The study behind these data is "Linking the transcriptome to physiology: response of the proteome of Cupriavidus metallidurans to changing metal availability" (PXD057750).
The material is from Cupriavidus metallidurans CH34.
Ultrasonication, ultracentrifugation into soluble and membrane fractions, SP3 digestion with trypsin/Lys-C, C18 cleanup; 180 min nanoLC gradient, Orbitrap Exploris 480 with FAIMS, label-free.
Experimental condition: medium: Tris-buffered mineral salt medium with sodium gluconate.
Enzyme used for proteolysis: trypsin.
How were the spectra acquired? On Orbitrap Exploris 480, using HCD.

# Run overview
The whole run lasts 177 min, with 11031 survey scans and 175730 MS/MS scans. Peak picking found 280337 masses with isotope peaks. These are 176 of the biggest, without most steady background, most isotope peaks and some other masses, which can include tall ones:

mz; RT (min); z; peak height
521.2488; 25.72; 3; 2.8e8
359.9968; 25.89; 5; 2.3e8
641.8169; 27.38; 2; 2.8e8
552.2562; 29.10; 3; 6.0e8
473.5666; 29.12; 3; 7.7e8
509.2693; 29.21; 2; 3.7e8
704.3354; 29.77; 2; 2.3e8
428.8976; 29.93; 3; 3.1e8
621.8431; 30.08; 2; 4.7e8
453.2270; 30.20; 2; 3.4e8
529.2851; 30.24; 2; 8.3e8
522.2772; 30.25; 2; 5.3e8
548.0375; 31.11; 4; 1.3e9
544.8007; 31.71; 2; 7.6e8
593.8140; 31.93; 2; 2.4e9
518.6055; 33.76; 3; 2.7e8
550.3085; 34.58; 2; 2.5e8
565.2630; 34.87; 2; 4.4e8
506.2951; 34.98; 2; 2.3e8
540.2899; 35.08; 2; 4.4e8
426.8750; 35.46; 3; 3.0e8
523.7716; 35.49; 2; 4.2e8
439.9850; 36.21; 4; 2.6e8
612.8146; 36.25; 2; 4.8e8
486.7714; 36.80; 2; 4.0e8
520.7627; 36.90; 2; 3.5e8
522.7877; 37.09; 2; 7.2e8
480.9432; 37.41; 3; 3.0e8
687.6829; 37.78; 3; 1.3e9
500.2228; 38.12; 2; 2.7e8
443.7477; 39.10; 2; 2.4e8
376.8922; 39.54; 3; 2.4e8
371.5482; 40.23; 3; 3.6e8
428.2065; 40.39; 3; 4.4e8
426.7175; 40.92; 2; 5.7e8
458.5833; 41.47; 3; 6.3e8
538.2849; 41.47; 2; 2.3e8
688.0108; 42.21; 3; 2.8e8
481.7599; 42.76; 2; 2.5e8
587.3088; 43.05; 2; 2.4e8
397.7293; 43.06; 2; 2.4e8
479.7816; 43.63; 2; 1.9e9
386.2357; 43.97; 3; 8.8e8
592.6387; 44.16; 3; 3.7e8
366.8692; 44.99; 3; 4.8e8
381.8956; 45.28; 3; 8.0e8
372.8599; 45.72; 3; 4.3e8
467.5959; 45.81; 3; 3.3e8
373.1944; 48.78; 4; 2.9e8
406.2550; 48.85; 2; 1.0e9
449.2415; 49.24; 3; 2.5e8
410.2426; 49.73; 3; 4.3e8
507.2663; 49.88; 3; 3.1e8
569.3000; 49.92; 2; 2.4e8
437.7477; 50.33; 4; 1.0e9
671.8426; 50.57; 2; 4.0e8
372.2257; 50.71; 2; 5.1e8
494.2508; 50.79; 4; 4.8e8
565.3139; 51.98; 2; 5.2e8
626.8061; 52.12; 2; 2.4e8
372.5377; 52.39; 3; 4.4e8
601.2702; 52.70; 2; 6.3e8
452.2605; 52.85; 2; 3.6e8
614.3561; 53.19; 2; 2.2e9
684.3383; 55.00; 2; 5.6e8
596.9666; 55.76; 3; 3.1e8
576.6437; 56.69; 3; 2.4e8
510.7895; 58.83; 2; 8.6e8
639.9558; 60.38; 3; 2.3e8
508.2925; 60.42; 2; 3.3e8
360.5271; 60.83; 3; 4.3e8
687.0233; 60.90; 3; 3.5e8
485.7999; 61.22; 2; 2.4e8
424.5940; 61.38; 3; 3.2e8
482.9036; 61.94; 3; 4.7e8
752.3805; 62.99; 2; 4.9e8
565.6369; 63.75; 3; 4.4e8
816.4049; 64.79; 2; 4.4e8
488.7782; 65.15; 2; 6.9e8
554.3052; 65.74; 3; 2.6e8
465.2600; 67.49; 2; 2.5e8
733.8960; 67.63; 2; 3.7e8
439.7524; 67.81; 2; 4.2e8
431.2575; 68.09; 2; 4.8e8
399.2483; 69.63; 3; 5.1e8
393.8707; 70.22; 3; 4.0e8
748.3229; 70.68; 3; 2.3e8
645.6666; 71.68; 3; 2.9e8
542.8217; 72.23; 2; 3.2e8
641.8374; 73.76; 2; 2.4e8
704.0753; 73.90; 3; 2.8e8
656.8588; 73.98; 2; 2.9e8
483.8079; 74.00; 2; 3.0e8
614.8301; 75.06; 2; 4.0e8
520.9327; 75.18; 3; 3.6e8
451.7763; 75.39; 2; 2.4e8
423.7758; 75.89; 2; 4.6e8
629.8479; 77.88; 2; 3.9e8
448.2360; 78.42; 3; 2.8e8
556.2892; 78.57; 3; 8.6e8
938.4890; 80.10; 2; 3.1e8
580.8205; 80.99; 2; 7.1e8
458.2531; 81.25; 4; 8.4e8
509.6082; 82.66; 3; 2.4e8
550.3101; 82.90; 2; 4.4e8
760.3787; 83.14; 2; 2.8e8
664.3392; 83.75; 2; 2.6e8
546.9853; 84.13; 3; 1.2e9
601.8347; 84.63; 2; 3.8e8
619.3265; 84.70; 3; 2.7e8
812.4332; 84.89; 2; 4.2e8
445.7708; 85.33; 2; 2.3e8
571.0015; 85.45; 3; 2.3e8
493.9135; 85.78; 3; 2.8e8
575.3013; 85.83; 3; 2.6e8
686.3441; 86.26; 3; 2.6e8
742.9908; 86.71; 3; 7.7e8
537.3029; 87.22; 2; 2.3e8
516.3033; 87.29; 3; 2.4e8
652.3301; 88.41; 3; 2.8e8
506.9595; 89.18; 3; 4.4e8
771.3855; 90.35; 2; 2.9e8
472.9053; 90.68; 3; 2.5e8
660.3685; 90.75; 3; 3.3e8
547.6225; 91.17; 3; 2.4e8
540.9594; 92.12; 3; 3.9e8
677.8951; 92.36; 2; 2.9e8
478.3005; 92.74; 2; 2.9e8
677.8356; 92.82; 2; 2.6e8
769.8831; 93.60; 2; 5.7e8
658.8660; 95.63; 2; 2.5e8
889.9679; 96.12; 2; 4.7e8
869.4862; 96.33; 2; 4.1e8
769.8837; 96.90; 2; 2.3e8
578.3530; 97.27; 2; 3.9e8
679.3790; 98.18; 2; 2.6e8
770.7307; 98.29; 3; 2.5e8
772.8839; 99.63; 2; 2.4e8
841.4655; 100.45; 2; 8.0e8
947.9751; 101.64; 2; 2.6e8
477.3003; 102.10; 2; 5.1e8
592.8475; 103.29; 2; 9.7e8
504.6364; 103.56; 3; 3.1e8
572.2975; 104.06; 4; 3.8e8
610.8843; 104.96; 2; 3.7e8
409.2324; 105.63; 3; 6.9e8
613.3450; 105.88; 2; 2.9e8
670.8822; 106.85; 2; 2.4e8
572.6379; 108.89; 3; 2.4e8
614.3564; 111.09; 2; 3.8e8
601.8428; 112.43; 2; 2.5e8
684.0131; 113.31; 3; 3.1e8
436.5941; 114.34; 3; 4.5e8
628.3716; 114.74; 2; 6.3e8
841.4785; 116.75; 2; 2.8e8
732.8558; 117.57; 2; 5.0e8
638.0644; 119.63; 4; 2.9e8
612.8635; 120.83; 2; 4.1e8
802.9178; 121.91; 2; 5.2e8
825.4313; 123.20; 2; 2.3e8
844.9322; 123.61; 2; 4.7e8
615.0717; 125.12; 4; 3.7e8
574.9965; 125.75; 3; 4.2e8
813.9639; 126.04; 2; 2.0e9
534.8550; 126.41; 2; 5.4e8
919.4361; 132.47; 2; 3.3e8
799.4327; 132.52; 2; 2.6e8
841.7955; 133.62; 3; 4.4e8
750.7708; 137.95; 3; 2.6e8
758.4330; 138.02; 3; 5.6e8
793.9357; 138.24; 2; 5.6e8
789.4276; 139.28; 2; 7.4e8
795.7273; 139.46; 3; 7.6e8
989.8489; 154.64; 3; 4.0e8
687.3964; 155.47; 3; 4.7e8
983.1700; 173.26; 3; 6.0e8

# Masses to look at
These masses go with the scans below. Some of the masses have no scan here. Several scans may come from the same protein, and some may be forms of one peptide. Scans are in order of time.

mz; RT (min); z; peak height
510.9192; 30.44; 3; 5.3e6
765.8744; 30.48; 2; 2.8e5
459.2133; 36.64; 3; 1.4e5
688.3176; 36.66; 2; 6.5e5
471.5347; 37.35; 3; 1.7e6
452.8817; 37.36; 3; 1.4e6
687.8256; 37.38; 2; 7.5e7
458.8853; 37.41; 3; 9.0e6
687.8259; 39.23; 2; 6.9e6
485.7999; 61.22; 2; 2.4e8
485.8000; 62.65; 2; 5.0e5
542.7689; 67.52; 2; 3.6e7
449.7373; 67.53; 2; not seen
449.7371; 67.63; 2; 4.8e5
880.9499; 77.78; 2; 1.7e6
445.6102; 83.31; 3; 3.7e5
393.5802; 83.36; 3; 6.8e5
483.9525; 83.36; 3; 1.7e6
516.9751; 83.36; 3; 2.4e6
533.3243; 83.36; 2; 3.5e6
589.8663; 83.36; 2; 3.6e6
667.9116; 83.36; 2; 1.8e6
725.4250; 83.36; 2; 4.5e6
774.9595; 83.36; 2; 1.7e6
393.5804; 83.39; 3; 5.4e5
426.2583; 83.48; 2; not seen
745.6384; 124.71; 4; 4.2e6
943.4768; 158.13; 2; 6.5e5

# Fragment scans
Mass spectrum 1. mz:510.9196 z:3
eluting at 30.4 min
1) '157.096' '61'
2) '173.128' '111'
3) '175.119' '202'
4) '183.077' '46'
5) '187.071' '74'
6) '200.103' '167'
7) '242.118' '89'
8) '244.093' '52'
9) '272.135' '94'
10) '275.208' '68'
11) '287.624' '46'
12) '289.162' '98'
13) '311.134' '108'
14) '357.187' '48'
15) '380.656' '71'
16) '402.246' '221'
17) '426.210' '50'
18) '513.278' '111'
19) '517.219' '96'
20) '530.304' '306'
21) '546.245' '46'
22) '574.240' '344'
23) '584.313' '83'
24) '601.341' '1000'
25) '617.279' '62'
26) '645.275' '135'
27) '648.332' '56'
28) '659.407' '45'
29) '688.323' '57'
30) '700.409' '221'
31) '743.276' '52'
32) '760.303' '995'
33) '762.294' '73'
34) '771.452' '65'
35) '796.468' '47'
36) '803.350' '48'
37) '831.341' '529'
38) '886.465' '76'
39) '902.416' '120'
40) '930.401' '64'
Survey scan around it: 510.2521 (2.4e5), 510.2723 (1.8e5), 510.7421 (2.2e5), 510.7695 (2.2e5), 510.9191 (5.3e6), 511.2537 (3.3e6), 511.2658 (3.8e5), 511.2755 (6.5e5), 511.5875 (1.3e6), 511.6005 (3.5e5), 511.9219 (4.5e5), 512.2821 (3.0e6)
Peptide: REAC[Carbamidomethyl]GADAVAQINR (confidence 99%)
Peak identities:
y(1) 175.119
int(AD) 187.071
int(AQ) 200.103
int(GAD) 244.093
y(2)-NH3 272.135
b(5)++ 287.624
y(2) 289.162
b(3) 357.187
b(7)++ 380.656
y(3) 402.246
y(4)-NH3 513.278
b(4) 517.219
y(4) 530.304
a(5) 546.245
b(5) 574.240
y(5)-NH3 584.313
y(5) 601.341
a(6) 617.279
b(6) 645.275
y(6) 700.409
b(7)-NH3 743.276
b(7) 760.303
y(7) 771.452
a(8) 803.350
b(8) 831.341
y(8) 886.465
a(9) 902.416
b(9) 930.401

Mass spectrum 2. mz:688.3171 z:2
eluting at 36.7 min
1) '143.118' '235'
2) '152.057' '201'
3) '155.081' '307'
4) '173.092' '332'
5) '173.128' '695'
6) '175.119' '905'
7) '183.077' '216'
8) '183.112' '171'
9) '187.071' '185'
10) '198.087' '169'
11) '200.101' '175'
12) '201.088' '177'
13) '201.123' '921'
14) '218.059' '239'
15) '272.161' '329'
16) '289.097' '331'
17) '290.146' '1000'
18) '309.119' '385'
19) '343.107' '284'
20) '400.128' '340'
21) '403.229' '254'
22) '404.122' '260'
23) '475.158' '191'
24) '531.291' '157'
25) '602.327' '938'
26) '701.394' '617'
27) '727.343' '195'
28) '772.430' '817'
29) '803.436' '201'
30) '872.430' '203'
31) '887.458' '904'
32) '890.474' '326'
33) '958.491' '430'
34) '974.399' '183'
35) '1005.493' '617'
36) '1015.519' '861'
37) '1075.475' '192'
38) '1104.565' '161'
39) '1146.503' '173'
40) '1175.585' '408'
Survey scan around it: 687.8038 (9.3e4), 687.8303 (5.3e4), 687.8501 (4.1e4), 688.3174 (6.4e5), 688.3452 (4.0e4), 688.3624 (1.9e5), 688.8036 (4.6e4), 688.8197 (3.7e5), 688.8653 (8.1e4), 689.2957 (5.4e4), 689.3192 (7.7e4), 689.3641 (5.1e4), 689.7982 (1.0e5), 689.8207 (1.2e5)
Peptide: EAC[Carbamidomethyl]GADAVAQIN[Deamidated]R (confidence 99%)
Peak identities:
a(2) 173.092
y(1) 175.119
b(2)-H2O 183.077
int(AD) 187.071
int(AQ) 200.101
b(2) 201.088
int(C[Carbamidomethyl]G) 218.059
int(AC[Carbamidomethyl]G) 289.097
y(2) 290.146
b(3)-H2O 343.107
b(4)-H2O 400.128
y(3) 403.229
int(C[Carbamidomethyl]GAD) 404.122
y(4) 531.291
y(5) 602.327
y(6) 701.394
y(7) 772.430
y(8) 887.458
y(9) 958.491
y(10) 1015.519

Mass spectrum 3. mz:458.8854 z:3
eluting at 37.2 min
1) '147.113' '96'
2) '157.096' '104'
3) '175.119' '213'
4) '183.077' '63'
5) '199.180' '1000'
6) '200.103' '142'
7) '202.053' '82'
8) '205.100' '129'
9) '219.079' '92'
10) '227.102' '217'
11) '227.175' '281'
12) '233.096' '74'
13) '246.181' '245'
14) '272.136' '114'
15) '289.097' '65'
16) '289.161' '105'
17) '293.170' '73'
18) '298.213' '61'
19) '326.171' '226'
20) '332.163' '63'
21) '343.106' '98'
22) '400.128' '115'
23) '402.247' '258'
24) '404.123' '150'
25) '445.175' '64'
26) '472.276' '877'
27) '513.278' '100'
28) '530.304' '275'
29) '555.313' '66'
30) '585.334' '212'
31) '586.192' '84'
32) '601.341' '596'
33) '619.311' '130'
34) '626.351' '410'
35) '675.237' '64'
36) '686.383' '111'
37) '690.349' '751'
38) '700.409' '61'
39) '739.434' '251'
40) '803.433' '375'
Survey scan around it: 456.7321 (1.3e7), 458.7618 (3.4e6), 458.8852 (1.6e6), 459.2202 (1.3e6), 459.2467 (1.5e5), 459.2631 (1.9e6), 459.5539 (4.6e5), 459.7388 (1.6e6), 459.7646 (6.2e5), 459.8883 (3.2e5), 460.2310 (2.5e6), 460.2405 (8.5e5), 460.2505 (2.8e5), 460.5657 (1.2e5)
Compared with scan 2, this peptide measures about 0.99 Da lighter. Shared peaks include scan 2's y(1). Moved by the same mass: that scan's y(2) to 289.161, y(3) to 402.247, y(4) to 530.304, y(5) to 601.341, y(6) to 700.409.
Peptide: EAC[Carbamidomethyl]GADAVAQINR (confidence 99%)
Peak identities:
y(1) 175.119
b(2)-H2O 183.077
y(2)-NH3 272.136
int(AC[Carbamidomethyl]G) 289.097
y(2) 289.161
b(3)-H2O 343.106
b(4)-H2O 400.128
y(3) 402.247
int(C[Carbamidomethyl]GAD) 404.123
y(4)-NH3 513.278
y(4) 530.304
b(6)-H2O 586.192
y(5) 601.341
b(7) 675.237
y(6) 700.409

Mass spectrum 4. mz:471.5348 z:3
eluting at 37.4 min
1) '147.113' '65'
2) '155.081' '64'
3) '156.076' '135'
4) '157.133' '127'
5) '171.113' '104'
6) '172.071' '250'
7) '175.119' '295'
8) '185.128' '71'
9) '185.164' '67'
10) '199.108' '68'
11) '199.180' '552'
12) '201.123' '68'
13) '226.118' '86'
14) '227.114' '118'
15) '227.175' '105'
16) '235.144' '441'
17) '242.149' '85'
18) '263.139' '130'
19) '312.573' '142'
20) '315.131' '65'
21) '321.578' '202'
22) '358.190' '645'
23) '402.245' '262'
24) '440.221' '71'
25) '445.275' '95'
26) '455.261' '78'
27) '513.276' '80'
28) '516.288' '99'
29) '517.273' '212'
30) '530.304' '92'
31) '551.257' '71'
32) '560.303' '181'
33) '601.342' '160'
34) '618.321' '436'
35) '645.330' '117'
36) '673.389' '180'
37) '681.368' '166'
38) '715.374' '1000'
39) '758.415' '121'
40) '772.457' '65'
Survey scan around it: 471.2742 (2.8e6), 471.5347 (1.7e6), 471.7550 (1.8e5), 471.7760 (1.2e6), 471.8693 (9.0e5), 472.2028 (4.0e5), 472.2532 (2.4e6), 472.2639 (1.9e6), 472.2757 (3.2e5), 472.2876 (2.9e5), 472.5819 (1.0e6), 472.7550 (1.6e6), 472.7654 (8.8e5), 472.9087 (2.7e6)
Peptide: EAC[Carbamidomethyl]GADAVAQINR + a calcium ion in place of two protons (+37.947 Da) (site open) (confidence 40%)
Peak identities:
y(1) 175.119
y(3) 402.245
y(4)-NH3 513.276
y(4) 530.304
y(5) 601.342

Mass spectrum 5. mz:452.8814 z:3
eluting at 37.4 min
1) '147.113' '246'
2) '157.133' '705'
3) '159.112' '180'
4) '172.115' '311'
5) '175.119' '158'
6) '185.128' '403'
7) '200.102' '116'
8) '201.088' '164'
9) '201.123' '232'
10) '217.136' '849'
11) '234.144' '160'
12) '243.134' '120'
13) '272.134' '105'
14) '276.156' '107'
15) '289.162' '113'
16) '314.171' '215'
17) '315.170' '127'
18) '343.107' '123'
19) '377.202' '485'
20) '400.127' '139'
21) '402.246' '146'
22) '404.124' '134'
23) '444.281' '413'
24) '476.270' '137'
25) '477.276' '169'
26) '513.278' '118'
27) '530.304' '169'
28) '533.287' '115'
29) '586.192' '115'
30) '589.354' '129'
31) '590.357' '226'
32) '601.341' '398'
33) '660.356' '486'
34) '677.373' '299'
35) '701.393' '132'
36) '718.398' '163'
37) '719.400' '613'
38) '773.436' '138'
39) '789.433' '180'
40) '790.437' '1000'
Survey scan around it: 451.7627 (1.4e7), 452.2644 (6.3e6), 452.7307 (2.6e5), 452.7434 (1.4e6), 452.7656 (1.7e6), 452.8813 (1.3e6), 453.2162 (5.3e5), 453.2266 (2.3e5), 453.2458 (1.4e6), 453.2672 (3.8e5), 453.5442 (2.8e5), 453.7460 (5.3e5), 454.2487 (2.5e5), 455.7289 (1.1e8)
Against scan 3, the neutral mass is about 18.01 Da lighter. The peaks in common include scan 3's y(1), y(2), y(3), y(4) and y(5).
Peptide: [Glu->pyro-Glu]-EAC[Carbamidomethyl]GADAVAQINR (confidence 60%)
Peak identities:
y(1) 175.119
y(2)-NH3 272.134
y(2) 289.162
b(3) 343.107
b(4) 400.127
y(3) 402.246
y(4)-NH3 513.278
y(4) 530.304
b(6) 586.192
y(5) 601.341

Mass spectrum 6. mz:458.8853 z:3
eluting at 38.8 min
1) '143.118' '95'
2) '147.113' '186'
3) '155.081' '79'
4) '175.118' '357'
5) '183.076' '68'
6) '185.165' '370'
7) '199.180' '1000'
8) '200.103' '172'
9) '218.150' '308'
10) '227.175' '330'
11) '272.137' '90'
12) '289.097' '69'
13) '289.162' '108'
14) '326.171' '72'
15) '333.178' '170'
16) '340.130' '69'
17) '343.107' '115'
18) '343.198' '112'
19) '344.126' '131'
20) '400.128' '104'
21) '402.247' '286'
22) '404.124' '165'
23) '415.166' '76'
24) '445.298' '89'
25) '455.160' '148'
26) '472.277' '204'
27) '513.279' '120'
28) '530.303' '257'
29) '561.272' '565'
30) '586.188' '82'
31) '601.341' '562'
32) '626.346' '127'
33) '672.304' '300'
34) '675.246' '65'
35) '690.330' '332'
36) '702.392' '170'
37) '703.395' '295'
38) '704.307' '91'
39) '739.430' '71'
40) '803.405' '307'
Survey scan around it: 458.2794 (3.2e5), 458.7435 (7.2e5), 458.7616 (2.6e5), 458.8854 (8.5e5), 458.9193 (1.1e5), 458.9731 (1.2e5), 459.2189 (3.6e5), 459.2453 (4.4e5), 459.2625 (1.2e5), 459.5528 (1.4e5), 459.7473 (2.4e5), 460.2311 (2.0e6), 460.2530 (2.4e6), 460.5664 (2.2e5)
The same precursor as scan 3, but 2 min later. The peaks in common include that scan's b(7), y(1), y(2), y(3), y(4) and y(5).
Peptide: EAC[Carbamidomethyl]GADAVAQINR (confidence 99%)
Peak identities:
y(1) 175.118
b(2)-H2O 183.076
y(2)-NH3 272.137
int(AC[Carbamidomethyl]G) 289.097
y(2) 289.162
b(3)-H2O 343.107
b(4)-H2O 400.128
y(3) 402.247
int(C[Carbamidomethyl]GAD) 404.124
y(4)-NH3 513.279
y(4) 530.303
b(6)-H2O 586.188
y(5) 601.341
b(7) 675.246

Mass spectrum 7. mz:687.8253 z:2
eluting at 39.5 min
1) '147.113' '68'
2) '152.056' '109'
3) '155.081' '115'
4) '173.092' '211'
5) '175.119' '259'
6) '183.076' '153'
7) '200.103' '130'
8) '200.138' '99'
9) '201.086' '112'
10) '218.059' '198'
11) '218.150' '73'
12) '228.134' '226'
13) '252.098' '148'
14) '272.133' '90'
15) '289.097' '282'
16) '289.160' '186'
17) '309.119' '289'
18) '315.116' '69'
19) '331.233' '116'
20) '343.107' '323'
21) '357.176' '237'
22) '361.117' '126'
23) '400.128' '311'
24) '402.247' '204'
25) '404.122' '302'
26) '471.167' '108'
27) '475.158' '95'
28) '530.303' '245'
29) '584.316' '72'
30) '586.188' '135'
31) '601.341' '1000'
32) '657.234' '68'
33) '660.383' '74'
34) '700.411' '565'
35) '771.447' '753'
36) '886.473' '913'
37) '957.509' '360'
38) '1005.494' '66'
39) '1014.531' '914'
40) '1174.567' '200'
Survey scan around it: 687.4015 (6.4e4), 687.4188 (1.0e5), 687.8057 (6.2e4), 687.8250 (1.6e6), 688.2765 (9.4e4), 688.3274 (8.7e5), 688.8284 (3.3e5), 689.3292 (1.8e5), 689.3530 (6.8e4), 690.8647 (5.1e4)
The same neutral mass as scan 3, in a different charge state, but 2 min later. Shared peaks include that scan's y(1), y(2), y(3), y(4), y(5) and y(6).
Peptide: EAC[Carbamidomethyl]GADAVAQINR (confidence 99%)
Peak identities:
a(2) 173.092
y(1) 175.119
b(2)-H2O 183.076
int(AQ) 200.103
int(IN-CO) 200.138
b(2) 201.086
int(C[Carbamidomethyl]G) 218.059
int(IN) 228.134
y(2)-NH3 272.133
int(AC[Carbamidomethyl]G) 289.097
y(2) 289.160
b(3)-H2O 343.107
int(ADAV) 357.176
b(3) 361.117
b(4)-H2O 400.128
y(3) 402.247
int(C[Carbamidomethyl]GAD) 404.122
b(5)-H2O 471.167
y(4) 530.303
y(5)-NH3 584.316
b(6)-H2O 586.188
y(5) 601.341
b(7)-H2O 657.234
y(6) 700.411
y(7) 771.447
y(8) 886.473
y(9) 957.509
y(10) 1014.531
y(11) 1174.567

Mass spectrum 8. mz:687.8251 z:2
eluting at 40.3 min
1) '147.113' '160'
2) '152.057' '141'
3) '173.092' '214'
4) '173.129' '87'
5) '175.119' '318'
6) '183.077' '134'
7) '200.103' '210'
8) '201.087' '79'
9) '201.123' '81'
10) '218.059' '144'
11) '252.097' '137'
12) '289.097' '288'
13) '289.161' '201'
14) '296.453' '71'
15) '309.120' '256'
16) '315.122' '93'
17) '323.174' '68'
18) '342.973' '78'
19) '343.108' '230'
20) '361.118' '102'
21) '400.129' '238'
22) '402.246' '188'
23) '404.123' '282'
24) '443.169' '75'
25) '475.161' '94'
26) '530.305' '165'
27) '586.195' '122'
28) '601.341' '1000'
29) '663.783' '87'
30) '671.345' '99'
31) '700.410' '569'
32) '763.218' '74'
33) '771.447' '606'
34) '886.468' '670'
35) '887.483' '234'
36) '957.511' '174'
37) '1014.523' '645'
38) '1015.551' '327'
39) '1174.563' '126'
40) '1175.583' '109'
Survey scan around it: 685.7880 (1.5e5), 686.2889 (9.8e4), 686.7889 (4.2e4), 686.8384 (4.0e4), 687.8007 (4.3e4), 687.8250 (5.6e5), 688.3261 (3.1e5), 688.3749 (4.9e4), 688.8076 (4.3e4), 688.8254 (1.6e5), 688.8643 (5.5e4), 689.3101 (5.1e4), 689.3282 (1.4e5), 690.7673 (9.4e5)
The same precursor as scan 7. Shared peaks include scan 7's y(4), y(5), y(6), y(7), y(8), y(9), y(10) and y(11).
Peptide: EAC[Carbamidomethyl]GADAVAQINR (confidence 99%)
Peak identities:
a(2) 173.092
y(1) 175.119
b(2)-H2O 183.077
int(AQ) 200.103
b(2) 201.087
int(C[Carbamidomethyl]G) 218.059
int(AC[Carbamidomethyl]G) 289.097
y(2) 289.161
b(3)-H2O 343.108
b(3) 361.118
b(4)-H2O 400.129
y(3) 402.246
int(C[Carbamidomethyl]GAD) 404.123
y(4) 530.305
b(6)-H2O 586.195
y(5) 601.341
y(6) 700.410
y(7) 771.447
y(8) 886.468
y(9) 957.511
y(10) 1014.523
y(11) 1174.563

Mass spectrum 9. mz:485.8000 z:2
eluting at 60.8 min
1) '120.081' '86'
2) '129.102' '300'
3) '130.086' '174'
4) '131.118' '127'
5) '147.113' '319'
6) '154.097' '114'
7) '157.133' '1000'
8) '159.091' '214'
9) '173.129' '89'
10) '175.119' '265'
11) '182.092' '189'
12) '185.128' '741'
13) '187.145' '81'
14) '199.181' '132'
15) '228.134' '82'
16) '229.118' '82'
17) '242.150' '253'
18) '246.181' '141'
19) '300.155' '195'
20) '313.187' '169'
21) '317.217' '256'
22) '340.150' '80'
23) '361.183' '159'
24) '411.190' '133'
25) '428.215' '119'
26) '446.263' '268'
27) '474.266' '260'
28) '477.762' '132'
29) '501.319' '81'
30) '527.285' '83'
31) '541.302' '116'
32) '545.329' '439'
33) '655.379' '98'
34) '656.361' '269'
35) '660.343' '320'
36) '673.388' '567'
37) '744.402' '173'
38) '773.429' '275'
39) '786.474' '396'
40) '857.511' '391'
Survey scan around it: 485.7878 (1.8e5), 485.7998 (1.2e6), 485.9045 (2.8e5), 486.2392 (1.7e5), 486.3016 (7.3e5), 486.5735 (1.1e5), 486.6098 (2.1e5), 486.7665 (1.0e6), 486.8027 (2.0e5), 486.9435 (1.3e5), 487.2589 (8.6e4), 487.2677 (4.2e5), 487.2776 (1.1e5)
Peptide: LAIQVEAVK (confidence 99%)
Peak identities:
y(1)-H2O 129.102
y(1)-NH3 130.086
y(1) 147.113
a(2) 157.133
b(2) 185.128
int(QV) 228.134
int(VE) 229.118
int(IQ) 242.150
y(2) 246.181
int(VEA) 300.155
y(3) 317.217
int(QVEA) 428.215
y(4) 446.263
y(5) 545.329
y(6)-H2O 655.379
y(6)-NH3 656.361
y(6) 673.388
y(7) 786.474
y(8) 857.511
Probable co-eluting peptide: QAIWLGER, charge 2, m/z 486.77; its peaks: y(1) 175.119, b(3) 313.187, y(3) 361.183, y(4) 474.266, y(5) 660.343, y(6) 773.429

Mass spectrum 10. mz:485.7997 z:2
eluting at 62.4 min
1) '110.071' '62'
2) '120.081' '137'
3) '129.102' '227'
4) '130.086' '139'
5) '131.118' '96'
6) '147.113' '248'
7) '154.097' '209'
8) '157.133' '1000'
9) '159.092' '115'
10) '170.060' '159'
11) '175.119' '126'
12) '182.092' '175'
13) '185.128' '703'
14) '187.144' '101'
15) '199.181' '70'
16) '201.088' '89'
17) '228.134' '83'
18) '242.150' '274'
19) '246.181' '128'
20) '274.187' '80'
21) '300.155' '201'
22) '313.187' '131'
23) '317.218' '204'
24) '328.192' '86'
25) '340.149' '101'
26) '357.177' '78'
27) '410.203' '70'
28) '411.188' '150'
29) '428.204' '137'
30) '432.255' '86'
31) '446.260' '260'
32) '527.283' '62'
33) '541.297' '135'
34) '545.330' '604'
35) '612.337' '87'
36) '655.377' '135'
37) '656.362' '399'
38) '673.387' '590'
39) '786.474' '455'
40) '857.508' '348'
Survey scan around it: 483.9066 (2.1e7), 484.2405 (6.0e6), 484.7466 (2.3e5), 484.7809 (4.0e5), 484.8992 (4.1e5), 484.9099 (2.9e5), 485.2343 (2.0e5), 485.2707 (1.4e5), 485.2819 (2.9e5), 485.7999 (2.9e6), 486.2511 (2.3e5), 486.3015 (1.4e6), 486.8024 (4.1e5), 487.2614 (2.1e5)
The same precursor as scan 9, but 2 min later. The peaks in common include that scan's y(1), y(2), y(3), y(4), y(5), y(6), y(7) and y(8).
Peptide: LAIQVEAVK (confidence 99%)
Peak identities:
y(1)-H2O 129.102
y(1)-NH3 130.086
y(1) 147.113
a(2) 157.133
b(2) 185.128
int(EA) 201.088
int(QV) 228.134
int(IQ) 242.150
y(2) 246.181
int(VEA) 300.155
int(AIQ) 313.187
y(3) 317.218
y(6)-H2O++ 328.192
int(QVE) 357.177
y(4) 446.260
y(5) 545.330
y(6)-H2O 655.377
y(6)-NH3 656.362
y(6) 673.387
y(7) 786.474
y(8) 857.508

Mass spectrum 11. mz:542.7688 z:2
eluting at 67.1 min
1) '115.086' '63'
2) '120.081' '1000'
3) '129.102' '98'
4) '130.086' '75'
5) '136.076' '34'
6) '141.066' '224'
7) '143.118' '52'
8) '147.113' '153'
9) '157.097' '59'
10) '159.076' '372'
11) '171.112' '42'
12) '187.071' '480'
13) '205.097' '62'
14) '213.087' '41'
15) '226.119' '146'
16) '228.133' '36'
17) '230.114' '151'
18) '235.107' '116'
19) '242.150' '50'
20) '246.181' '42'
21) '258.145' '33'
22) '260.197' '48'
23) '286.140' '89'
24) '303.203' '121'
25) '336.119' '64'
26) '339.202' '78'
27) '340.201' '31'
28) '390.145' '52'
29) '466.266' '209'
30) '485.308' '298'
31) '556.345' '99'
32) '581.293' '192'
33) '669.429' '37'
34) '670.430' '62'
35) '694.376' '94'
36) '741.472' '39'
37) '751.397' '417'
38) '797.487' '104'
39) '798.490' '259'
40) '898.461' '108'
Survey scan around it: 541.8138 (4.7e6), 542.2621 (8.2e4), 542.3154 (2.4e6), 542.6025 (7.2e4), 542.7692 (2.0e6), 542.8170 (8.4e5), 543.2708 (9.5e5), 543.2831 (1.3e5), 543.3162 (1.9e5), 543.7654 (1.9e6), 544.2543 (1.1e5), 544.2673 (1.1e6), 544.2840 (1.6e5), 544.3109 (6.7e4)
Peptide: ADFGIDYGVK (confidence 99%)
Peak identities:
imm. F 120.081
y(1)-H2O 129.102
y(1)-NH3 130.086
imm. Y 136.076
int(GI-CO) 143.118
y(1) 147.113
int(GV) 157.097
a(2) 159.076
int(GI) 171.112
b(2) 187.071
int(FG) 205.097
y(2) 246.181
y(3) 303.203
int(DYG) 336.119
y(4) 466.266
y(5) 581.293
y(6) 694.376
y(7) 751.397
y(8) 898.461
Probable co-eluting peptide: DAVGALAPQLK, charge 2, m/z 541.81; its peaks: y(2) 260.197, b(3) 286.140, y(4) 485.308, y(5) 556.345, y(6) 669.429, y(8) 797.487

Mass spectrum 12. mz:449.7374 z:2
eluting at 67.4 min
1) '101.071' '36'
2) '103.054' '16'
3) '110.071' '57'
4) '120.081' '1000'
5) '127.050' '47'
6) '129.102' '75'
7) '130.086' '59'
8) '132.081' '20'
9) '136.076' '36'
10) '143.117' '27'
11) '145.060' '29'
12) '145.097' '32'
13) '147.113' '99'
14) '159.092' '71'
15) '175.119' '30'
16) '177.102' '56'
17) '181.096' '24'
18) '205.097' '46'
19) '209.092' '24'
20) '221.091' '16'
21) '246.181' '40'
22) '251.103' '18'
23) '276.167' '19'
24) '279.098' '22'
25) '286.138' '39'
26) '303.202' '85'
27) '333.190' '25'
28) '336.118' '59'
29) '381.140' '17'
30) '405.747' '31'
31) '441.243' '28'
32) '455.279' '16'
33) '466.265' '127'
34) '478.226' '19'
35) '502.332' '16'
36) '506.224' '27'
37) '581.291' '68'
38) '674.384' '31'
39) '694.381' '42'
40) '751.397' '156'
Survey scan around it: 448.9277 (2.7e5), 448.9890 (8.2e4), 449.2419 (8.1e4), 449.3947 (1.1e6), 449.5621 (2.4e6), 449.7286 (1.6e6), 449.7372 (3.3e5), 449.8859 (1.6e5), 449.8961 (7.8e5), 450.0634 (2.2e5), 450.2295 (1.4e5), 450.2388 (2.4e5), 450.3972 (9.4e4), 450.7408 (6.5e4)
Relative to scan 11, this peptide measures about 186.06 Da lighter. Recurring here: that scan's y(1), y(2), y(3), y(4), y(5), y(6) and y(7).
Peptide: FGIDYGVK (confidence 99%)
Peak identities:
imm. F 120.081
y(1)-H2O 129.102
y(1)-NH3 130.086
imm. Y 136.076
y(1) 147.113
a(2) 177.102
b(2) 205.097
int(YG) 221.091
y(2) 246.181
int(DY-CO) 251.103
int(DY) 279.098
int(GID) 286.138
y(3) 303.202
int(DYG) 336.118
y(4) 466.265
y(5) 581.291
y(6) 694.381
y(7) 751.397

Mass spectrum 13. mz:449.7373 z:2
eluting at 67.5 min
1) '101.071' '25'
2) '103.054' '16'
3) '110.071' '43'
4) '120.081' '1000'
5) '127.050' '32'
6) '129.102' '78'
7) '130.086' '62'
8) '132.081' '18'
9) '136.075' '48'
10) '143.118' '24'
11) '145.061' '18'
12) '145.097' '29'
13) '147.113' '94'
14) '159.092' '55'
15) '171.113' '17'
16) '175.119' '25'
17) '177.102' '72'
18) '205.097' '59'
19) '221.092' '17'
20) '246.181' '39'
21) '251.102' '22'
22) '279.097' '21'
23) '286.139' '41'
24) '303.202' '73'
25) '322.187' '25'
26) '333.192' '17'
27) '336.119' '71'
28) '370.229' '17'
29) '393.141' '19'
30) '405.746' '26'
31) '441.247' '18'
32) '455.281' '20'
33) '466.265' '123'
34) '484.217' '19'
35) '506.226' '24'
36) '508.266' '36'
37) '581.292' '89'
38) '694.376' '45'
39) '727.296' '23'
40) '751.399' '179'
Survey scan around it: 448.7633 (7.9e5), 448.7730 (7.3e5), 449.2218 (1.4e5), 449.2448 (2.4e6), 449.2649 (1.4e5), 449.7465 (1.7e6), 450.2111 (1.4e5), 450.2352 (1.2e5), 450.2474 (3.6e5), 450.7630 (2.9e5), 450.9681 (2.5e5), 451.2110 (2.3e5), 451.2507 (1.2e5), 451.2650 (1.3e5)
Same precursor as scan 12 and at about the same time. Recurring here: scan 12's b(2), y(1), y(2), y(3), y(4), y(5), y(6) and y(7).
Peptide: FGIDYGVK (confidence 99%)
Peak identities:
imm. F 120.081
y(1)-H2O 129.102
y(1)-NH3 130.086
imm. Y 136.075
int(GI-CO) 143.118
y(1) 147.113
int(GI) 171.113
a(2) 177.102
b(2) 205.097
int(YG) 221.092
y(2) 246.181
int(DY-CO) 251.102
int(DY) 279.097
int(GID) 286.139
y(3) 303.202
int(DYG) 336.119
y(4) 466.265
y(5) 581.292
y(6) 694.376
y(7) 751.399

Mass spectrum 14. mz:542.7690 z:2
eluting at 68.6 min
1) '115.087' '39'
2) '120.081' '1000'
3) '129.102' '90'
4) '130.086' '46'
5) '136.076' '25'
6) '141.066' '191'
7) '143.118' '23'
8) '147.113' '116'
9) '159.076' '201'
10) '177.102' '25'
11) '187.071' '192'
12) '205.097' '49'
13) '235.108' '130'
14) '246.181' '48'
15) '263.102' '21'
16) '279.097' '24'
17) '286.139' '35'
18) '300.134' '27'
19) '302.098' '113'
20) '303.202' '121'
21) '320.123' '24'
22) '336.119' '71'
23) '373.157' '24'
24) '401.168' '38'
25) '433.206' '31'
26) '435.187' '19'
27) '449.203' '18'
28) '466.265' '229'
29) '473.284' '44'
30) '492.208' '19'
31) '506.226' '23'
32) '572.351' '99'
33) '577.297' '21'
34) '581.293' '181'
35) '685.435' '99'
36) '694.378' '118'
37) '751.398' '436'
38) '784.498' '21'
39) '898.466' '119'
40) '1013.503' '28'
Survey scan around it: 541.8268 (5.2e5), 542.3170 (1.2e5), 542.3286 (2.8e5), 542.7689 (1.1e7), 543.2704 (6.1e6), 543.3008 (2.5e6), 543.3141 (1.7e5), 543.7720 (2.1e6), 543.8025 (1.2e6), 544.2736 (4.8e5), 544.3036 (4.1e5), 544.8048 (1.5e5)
The same precursor as scan 11, but 2 min later. Shared peaks include that scan's y(1), y(2), y(3), y(4), y(5), y(6), y(7) and y(8).
Peptide: ADFGIDYGVK (confidence 99%)
Peak identities:
imm. F 120.081
y(1)-H2O 129.102
y(1)-NH3 130.086
imm. Y 136.076
y(1) 147.113
a(2) 159.076
int(FG-CO) 177.102
b(2) 187.071
int(FG) 205.097
int(DF-CO) 235.108
y(2) 246.181
int(DF) 263.102
int(DY) 279.097
int(GID) 286.139
y(3) 303.202
int(DFG) 320.123
int(DYG) 336.119
int(DFGI) 433.206
int(DYGV) 435.187
int(GIDY) 449.203
y(4) 466.265
y(5) 581.293
y(6) 694.378
y(7) 751.398
y(8) 898.466
Probable co-eluting peptide: DADVIVAAVGR, charge 2, m/z 543.30; its peaks: b(3) 302.098, b(4) 401.168, y(5) 473.284, y(6) 572.351, y(7) 685.435, y(8) 784.498

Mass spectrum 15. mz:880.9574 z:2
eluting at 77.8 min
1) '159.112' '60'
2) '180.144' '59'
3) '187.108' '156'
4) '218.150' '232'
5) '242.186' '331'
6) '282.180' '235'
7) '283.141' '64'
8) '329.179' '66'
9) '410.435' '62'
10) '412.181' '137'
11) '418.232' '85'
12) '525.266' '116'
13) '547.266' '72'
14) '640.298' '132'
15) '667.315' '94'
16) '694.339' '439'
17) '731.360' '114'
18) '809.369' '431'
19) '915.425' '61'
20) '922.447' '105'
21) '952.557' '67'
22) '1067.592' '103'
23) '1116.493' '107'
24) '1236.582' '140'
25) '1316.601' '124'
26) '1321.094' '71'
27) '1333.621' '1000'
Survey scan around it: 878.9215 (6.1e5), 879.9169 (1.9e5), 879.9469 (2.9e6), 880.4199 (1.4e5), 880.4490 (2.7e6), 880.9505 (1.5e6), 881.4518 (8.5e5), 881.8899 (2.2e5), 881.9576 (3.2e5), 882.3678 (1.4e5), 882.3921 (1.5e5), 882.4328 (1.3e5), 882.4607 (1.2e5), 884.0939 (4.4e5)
Peptide: none found

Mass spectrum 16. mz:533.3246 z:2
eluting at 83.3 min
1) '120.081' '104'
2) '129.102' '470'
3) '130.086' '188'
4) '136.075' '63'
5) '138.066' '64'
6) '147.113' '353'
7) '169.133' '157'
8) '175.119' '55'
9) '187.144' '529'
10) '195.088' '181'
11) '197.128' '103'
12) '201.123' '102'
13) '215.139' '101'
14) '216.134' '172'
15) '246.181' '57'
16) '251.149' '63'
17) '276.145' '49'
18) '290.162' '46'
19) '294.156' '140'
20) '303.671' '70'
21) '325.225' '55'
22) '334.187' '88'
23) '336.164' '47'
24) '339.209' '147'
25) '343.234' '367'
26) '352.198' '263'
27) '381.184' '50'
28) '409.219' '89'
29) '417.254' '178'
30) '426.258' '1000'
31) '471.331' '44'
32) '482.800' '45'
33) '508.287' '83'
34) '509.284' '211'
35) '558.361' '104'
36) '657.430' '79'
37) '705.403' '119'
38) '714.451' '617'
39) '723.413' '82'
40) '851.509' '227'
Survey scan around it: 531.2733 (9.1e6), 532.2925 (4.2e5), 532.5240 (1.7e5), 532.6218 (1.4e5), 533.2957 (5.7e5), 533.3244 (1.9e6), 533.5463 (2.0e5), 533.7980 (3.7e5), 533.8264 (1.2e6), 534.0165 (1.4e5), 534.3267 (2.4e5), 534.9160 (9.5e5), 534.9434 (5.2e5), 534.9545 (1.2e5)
Peptide: TLHGVSKPVK (confidence 99%)
Peak identities:
y(1)-H2O 129.102
y(1)-NH3 130.086
y(1) 147.113
a(2) 187.144
int(HG) 195.088
b(2)-H2O 197.128
b(2) 215.139
int(SK) 216.134
y(2) 246.181
int(LH) 251.149
int(HGV) 294.156
y(3)-H2O 325.225
b(3)-H2O 334.187
y(3) 343.234
b(3) 352.198
b(4) 409.219
y(8)-H2O++ 417.254
y(8)++ 426.258
y(4) 471.331
y(9)++ 482.800
b(5) 508.287
y(5) 558.361
y(6) 657.430
b(7)-H2O 705.403
y(7) 714.451
b(7) 723.413
y(8) 851.509

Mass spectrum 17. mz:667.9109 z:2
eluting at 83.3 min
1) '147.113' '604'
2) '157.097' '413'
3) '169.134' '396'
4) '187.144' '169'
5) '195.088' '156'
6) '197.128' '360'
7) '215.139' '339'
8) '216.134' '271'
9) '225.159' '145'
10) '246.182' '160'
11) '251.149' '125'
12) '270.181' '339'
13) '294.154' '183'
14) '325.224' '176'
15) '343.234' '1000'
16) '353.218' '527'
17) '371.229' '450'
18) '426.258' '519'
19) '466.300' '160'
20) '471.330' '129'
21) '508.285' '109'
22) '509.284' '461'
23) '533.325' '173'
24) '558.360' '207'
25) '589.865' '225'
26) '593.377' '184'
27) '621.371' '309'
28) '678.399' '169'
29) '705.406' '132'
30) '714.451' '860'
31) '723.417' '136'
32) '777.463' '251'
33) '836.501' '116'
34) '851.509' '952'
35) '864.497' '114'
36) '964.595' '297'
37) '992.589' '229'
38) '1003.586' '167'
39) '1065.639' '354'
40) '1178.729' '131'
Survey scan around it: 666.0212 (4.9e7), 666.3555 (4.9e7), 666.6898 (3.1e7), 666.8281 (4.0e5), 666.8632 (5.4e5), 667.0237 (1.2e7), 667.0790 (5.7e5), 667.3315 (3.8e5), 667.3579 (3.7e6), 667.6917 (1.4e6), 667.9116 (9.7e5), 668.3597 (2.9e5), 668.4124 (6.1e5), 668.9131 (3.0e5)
Against scan 16, this peptide measures about 269.17 Da heavier. The two peak together, so the shorter may have broken off the longer in the ion source. The peaks in common include scan 16's y(1), y(2), y(3), y(4), y(5), y(7), y(8) and y(8)++. Shifted by that mass: scan 16's b(3) to 621.371 (b(6) here), b(4) to 678.399 (b(7) here), b(5) to 777.463 (b(8) here), b(7) to 992.589 (b(10) here).
Peptide: GVLTLHGVSKPVK (confidence 99%)
Peak identities:
y(1) 147.113
b(2) 157.097
int(PV-CO) 169.134
int(LT-CO) 187.144
int(HG) 195.088
int(PV) 197.128
int(LT) 215.139
int(SK) 216.134
y(2) 246.182
int(LH) 251.149
b(3) 270.181
int(HGV) 294.154
y(3)-H2O 325.224
y(3) 343.234
b(4)-H2O 353.218
b(4) 371.229
y(8)++ 426.258
b(5)-H2O 466.300
y(4) 471.330
y(10)++ 533.325
y(5) 558.360
y(11)++ 589.865
a(6) 593.377
b(6) 621.371
b(7) 678.399
y(7) 714.451
b(8) 777.463
a(9) 836.501
y(8) 851.509
b(9) 864.497
y(9) 964.595
b(10) 992.589
y(10) 1065.639
y(11) 1178.729

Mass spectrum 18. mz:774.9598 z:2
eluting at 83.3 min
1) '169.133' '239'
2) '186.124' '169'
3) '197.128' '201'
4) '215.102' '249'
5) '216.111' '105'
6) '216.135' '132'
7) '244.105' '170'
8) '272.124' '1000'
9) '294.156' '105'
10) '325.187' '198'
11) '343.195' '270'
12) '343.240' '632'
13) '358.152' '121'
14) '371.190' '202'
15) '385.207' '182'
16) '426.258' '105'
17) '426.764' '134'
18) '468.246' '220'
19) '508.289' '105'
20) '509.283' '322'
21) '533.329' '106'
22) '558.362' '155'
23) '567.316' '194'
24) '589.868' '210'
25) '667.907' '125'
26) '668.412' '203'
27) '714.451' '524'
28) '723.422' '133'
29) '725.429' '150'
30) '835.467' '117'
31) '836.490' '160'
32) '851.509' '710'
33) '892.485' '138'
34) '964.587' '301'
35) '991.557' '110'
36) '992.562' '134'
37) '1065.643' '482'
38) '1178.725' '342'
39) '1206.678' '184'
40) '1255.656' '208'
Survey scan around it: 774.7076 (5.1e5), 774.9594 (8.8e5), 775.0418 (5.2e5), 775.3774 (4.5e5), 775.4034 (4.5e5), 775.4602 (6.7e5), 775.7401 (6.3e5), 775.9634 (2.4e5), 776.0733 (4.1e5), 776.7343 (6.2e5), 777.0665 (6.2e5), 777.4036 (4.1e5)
Against scan 17, the neutral mass is about 214.10 Da heavier. The two peak together, so the shorter may have broken off the longer in the ion source. Recurring here: scan 17's y(7), y(8), y(8)++, y(9), y(10), y(10)++, y(11) and y(11)++. Moved by the same mass: that scan's b(2) to 371.190 (b(4) here), b(6) to 835.467 (b(8) here), b(7) to 892.485 (b(9) here), b(8) to 991.557 (b(10) here), b(10) to 1206.678 (b(12) here).
Peptide: VDGVLTLHGVSKPVK (confidence 99%)
Peak identities:
int(PV-CO) 169.133
int(PV) 197.128
b(2) 215.102
int(SK) 216.135
b(3) 272.124
int(HGV) 294.156
a(4) 343.195
b(4) 371.190
int(DGVL) 385.207
y(8)++ 426.258
y(10)++ 533.329
y(5) 558.362
b(6)-H2O 567.316
y(11)++ 589.868
y(13)++ 667.907
y(13)++ 13C 668.412
y(7) 714.451
y(14)++ 725.429
b(8) 835.467
y(8) 851.509
b(9) 892.485
y(9) 964.587
b(10) 991.557
b(10) 13C 992.562
y(10) 1065.643
y(11) 1178.725
b(12) 1206.678

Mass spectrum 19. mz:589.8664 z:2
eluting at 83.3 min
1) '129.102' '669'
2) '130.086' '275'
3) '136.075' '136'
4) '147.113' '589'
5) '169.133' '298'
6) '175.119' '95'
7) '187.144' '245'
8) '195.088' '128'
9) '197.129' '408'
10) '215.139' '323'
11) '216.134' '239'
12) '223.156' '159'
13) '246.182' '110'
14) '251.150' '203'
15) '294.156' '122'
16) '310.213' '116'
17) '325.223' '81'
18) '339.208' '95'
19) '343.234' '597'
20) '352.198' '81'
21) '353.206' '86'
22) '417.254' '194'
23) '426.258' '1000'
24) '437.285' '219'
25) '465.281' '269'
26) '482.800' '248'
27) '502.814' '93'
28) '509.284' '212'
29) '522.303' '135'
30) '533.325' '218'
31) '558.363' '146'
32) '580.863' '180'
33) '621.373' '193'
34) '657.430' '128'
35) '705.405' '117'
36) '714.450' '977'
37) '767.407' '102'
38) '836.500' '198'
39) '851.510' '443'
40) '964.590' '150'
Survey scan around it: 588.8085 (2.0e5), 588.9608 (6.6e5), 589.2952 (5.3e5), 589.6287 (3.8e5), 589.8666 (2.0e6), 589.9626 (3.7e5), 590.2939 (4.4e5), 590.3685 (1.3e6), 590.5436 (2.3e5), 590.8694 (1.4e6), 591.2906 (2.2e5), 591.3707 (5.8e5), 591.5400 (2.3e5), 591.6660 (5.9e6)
Relative to scan 16, this peptide measures about 113.08 Da heavier. The two peak together, so the shorter may have broken off the longer in the ion source. Shared peaks include that scan's y(2), y(3), y(5), y(6), y(7), y(8), y(8)++ and y(9)++. Shifted by that mass: that scan's b(3) to 465.281 (b(4) here), b(4) to 522.303 (b(5) here), b(5) to 621.373 (b(6) here), b(7) to 836.500 (b(8) here).
Peptide: LTLHGVSKPVK (confidence 99%)
Peak identities:
y(1)-H2O 129.102
y(1)-NH3 130.086
y(1) 147.113
a(2) 187.144
int(HG) 195.088
b(2)-H2O 197.129
b(2) 215.139
int(SK) 216.134
int(LH-CO) 223.156
y(2) 246.182
int(LH) 251.150
int(HGV) 294.156
b(3)-H2O 310.213
y(3)-H2O 325.223
y(3) 343.234
int(TLH) 352.198
y(8)-H2O++ 417.254
y(8)++ 426.258
a(4) 437.285
b(4) 465.281
y(9)++ 482.800
b(5) 522.303
y(10)++ 533.325
y(5) 558.363
p-H2O++ 580.863
b(6) 621.373
y(6) 657.430
y(7) 714.450
b(8) 836.500
y(8) 851.510
y(9) 964.590

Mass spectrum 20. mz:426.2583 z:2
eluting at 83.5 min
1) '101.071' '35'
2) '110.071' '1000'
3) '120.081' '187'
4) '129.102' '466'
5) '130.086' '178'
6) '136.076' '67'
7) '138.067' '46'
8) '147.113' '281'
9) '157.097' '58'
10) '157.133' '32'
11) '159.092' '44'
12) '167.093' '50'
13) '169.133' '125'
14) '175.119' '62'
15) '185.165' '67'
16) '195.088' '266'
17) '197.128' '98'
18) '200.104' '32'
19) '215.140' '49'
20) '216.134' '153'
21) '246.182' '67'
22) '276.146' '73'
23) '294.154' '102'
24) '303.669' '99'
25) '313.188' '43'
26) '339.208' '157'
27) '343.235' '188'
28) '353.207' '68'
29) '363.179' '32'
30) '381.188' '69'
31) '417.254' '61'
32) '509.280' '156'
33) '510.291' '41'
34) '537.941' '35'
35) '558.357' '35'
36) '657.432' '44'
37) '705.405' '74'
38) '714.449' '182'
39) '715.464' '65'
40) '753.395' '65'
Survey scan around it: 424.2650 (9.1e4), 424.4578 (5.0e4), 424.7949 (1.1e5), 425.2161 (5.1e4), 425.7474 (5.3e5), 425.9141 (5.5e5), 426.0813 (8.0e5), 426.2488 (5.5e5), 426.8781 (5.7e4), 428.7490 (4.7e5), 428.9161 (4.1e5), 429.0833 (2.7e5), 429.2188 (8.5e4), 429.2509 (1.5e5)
Against scan 16, the neutral mass is about 214.13 Da lighter. Shared peaks include scan 16's y(1), y(2), y(3), y(5), y(6) and y(7). Moved by the same mass: scan 16's b(4) to 195.088 (b(2) here), b(5) to 294.154 (b(3) here), b(7) to 509.280 (b(5) here).
Peptide: HGVSKPVK (confidence 99%)
Peak identities:
imm. H 110.071
y(1)-H2O 129.102
y(1)-NH3 130.086
y(1) 147.113
int(GV) 157.097
a(2) 167.093
int(PV-CO) 169.133
b(2) 195.088
int(PV) 197.128
int(SK) 216.134
y(2) 246.182
b(3)-H2O 276.146
b(3) 294.154
b(6)++ 303.669
int(SKP) 313.188
y(3) 343.235
b(7)++ 353.207
b(4)-H2O 363.179
b(4) 381.188
p-H2O++ 417.254
b(5) 509.280
y(5) 558.357
y(6) 657.432
b(7) 705.405
y(7) 714.449

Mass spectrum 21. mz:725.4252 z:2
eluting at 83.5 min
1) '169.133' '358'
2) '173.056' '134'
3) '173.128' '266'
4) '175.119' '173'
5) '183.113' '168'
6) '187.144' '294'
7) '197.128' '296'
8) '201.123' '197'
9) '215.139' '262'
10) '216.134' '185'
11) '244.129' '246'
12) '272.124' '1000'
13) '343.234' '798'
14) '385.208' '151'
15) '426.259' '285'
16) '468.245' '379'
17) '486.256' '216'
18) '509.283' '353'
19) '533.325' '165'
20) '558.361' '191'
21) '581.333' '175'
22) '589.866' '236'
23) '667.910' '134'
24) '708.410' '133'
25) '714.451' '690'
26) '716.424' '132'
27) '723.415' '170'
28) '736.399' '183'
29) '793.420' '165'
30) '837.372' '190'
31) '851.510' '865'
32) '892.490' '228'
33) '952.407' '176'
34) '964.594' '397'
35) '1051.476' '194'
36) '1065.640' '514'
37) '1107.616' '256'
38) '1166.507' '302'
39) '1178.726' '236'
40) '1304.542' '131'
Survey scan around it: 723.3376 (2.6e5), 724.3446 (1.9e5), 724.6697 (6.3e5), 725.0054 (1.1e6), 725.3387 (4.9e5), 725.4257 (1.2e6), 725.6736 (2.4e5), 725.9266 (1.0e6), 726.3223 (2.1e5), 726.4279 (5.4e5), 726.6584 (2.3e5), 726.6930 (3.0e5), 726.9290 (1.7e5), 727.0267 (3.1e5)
Compared with scan 18, the neutral mass is about 99.07 Da lighter. The two peak together, so the shorter may have broken off the longer in the ion source. Recurring here: scan 18's y(8), y(8)++, y(9), y(10), y(10)++, y(11), y(11)++ and y(13)++. Shifted by that mass: that scan's b(3) to 173.056 (b(2) here), b(4) to 272.124 (b(3) here), b(8) to 736.399 (b(7) here), b(9) to 793.420 (b(8) here), b(10) to 892.490 (b(9) here).
Peptide: DGVLTLHGVSKPVK (confidence 99%)
Peak identities:
int(PV-CO) 169.133
b(2) 173.056
int(LT-CO) 187.144
int(PV) 197.128
int(LT) 215.139
int(SK) 216.134
a(3) 244.129
b(3) 272.124
y(3) 343.234
b(4) 385.208
y(8)++ 426.259
b(5)-H2O 468.245
b(5) 486.256
y(10)++ 533.325
y(5) 558.361
b(6)-H2O 581.333
y(11)++ 589.866
y(13)++ 667.910
y(7) 714.451
p-H2O++ 716.424
b(7) 736.399
b(8) 793.420
y(8) 851.510
b(9) 892.490
y(9) 964.594
y(10) 1065.640
b(11) 1107.616
y(11) 1178.726

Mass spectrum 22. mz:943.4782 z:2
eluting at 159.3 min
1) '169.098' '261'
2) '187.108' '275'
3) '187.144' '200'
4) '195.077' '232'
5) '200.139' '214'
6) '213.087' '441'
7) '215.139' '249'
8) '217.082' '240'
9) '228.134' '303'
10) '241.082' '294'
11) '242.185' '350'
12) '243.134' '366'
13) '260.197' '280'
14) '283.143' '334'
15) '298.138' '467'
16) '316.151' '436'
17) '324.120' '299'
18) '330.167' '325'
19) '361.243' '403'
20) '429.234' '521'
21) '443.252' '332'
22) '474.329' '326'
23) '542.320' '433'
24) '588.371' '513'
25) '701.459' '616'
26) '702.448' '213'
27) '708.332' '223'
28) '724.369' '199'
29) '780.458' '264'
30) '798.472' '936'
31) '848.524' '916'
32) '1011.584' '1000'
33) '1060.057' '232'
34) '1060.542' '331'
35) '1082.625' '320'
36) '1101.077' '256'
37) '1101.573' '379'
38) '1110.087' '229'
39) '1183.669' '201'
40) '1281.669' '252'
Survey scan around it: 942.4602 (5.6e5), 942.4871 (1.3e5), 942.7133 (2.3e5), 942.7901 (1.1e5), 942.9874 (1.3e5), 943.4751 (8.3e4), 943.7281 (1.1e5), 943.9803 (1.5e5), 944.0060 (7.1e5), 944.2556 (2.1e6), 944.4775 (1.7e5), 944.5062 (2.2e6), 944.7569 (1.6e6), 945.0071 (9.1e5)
Peptide: none found

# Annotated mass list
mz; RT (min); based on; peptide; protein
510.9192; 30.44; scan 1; REAC[Carbamidomethyl]GADAVAQINR; yceI
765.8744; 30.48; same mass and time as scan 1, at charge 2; REAC[Carbamidomethyl]GADAVAQINR; yceI
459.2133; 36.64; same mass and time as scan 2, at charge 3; EAC[Carbamidomethyl]GADAVAQIN[Deamidated]R; yceI
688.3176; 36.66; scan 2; EAC[Carbamidomethyl]GADAVAQIN[Deamidated]R; yceI
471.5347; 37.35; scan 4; EAC[Carbamidomethyl]GADAVAQINR plus a calcium ion in place of two protons (+37.947 Da), site not determined (only a guess); yceI, if the peptide is right
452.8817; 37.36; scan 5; [Glu->pyro-Glu]-EAC[Carbamidomethyl]GADAVAQINR (uncertain); yceI, if the peptide is right
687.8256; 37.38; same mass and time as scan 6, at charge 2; EAC[Carbamidomethyl]GADAVAQINR; yceI
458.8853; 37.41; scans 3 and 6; EAC[Carbamidomethyl]GADAVAQINR; yceI
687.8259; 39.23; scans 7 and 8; EAC[Carbamidomethyl]GADAVAQINR; yceI
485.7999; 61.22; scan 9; LAIQVEAVK; yceI
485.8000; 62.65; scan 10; LAIQVEAVK; yceI
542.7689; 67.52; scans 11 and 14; ADFGIDYGVK; yceI
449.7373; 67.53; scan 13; FGIDYGVK; yceI
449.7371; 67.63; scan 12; FGIDYGVK; yceI
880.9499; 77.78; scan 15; not assigned; -
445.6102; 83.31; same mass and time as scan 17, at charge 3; GVLTLHGVSKPVK; yceI
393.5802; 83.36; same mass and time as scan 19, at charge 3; LTLHGVSKPVK; yceI
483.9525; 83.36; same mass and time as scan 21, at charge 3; DGVLTLHGVSKPVK; yceI
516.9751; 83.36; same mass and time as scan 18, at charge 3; VDGVLTLHGVSKPVK; yceI
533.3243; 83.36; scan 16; TLHGVSKPVK; yceI
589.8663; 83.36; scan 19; LTLHGVSKPVK; yceI
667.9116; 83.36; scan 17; GVLTLHGVSKPVK; yceI
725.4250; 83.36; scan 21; DGVLTLHGVSKPVK; yceI
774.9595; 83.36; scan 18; VDGVLTLHGVSKPVK; yceI
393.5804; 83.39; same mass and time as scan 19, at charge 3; LTLHGVSKPVK; yceI
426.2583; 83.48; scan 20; HGVSKPVK; yceI
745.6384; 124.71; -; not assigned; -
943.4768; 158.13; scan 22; not assigned; -

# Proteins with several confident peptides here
- Scans 1, 2, 3, 6, 7, 8, 9, 10, 11, 12, 13, 14, 16, 17, 18, 19, 20 and 21: 11 peptides of Polyprenyl-pyrophosphate binding protein (yceI, Q1LJ50). These scans cover residues 124-138, 154-177 and 186-194 of its 196 residues. Scans 4 and 5 may belong here too.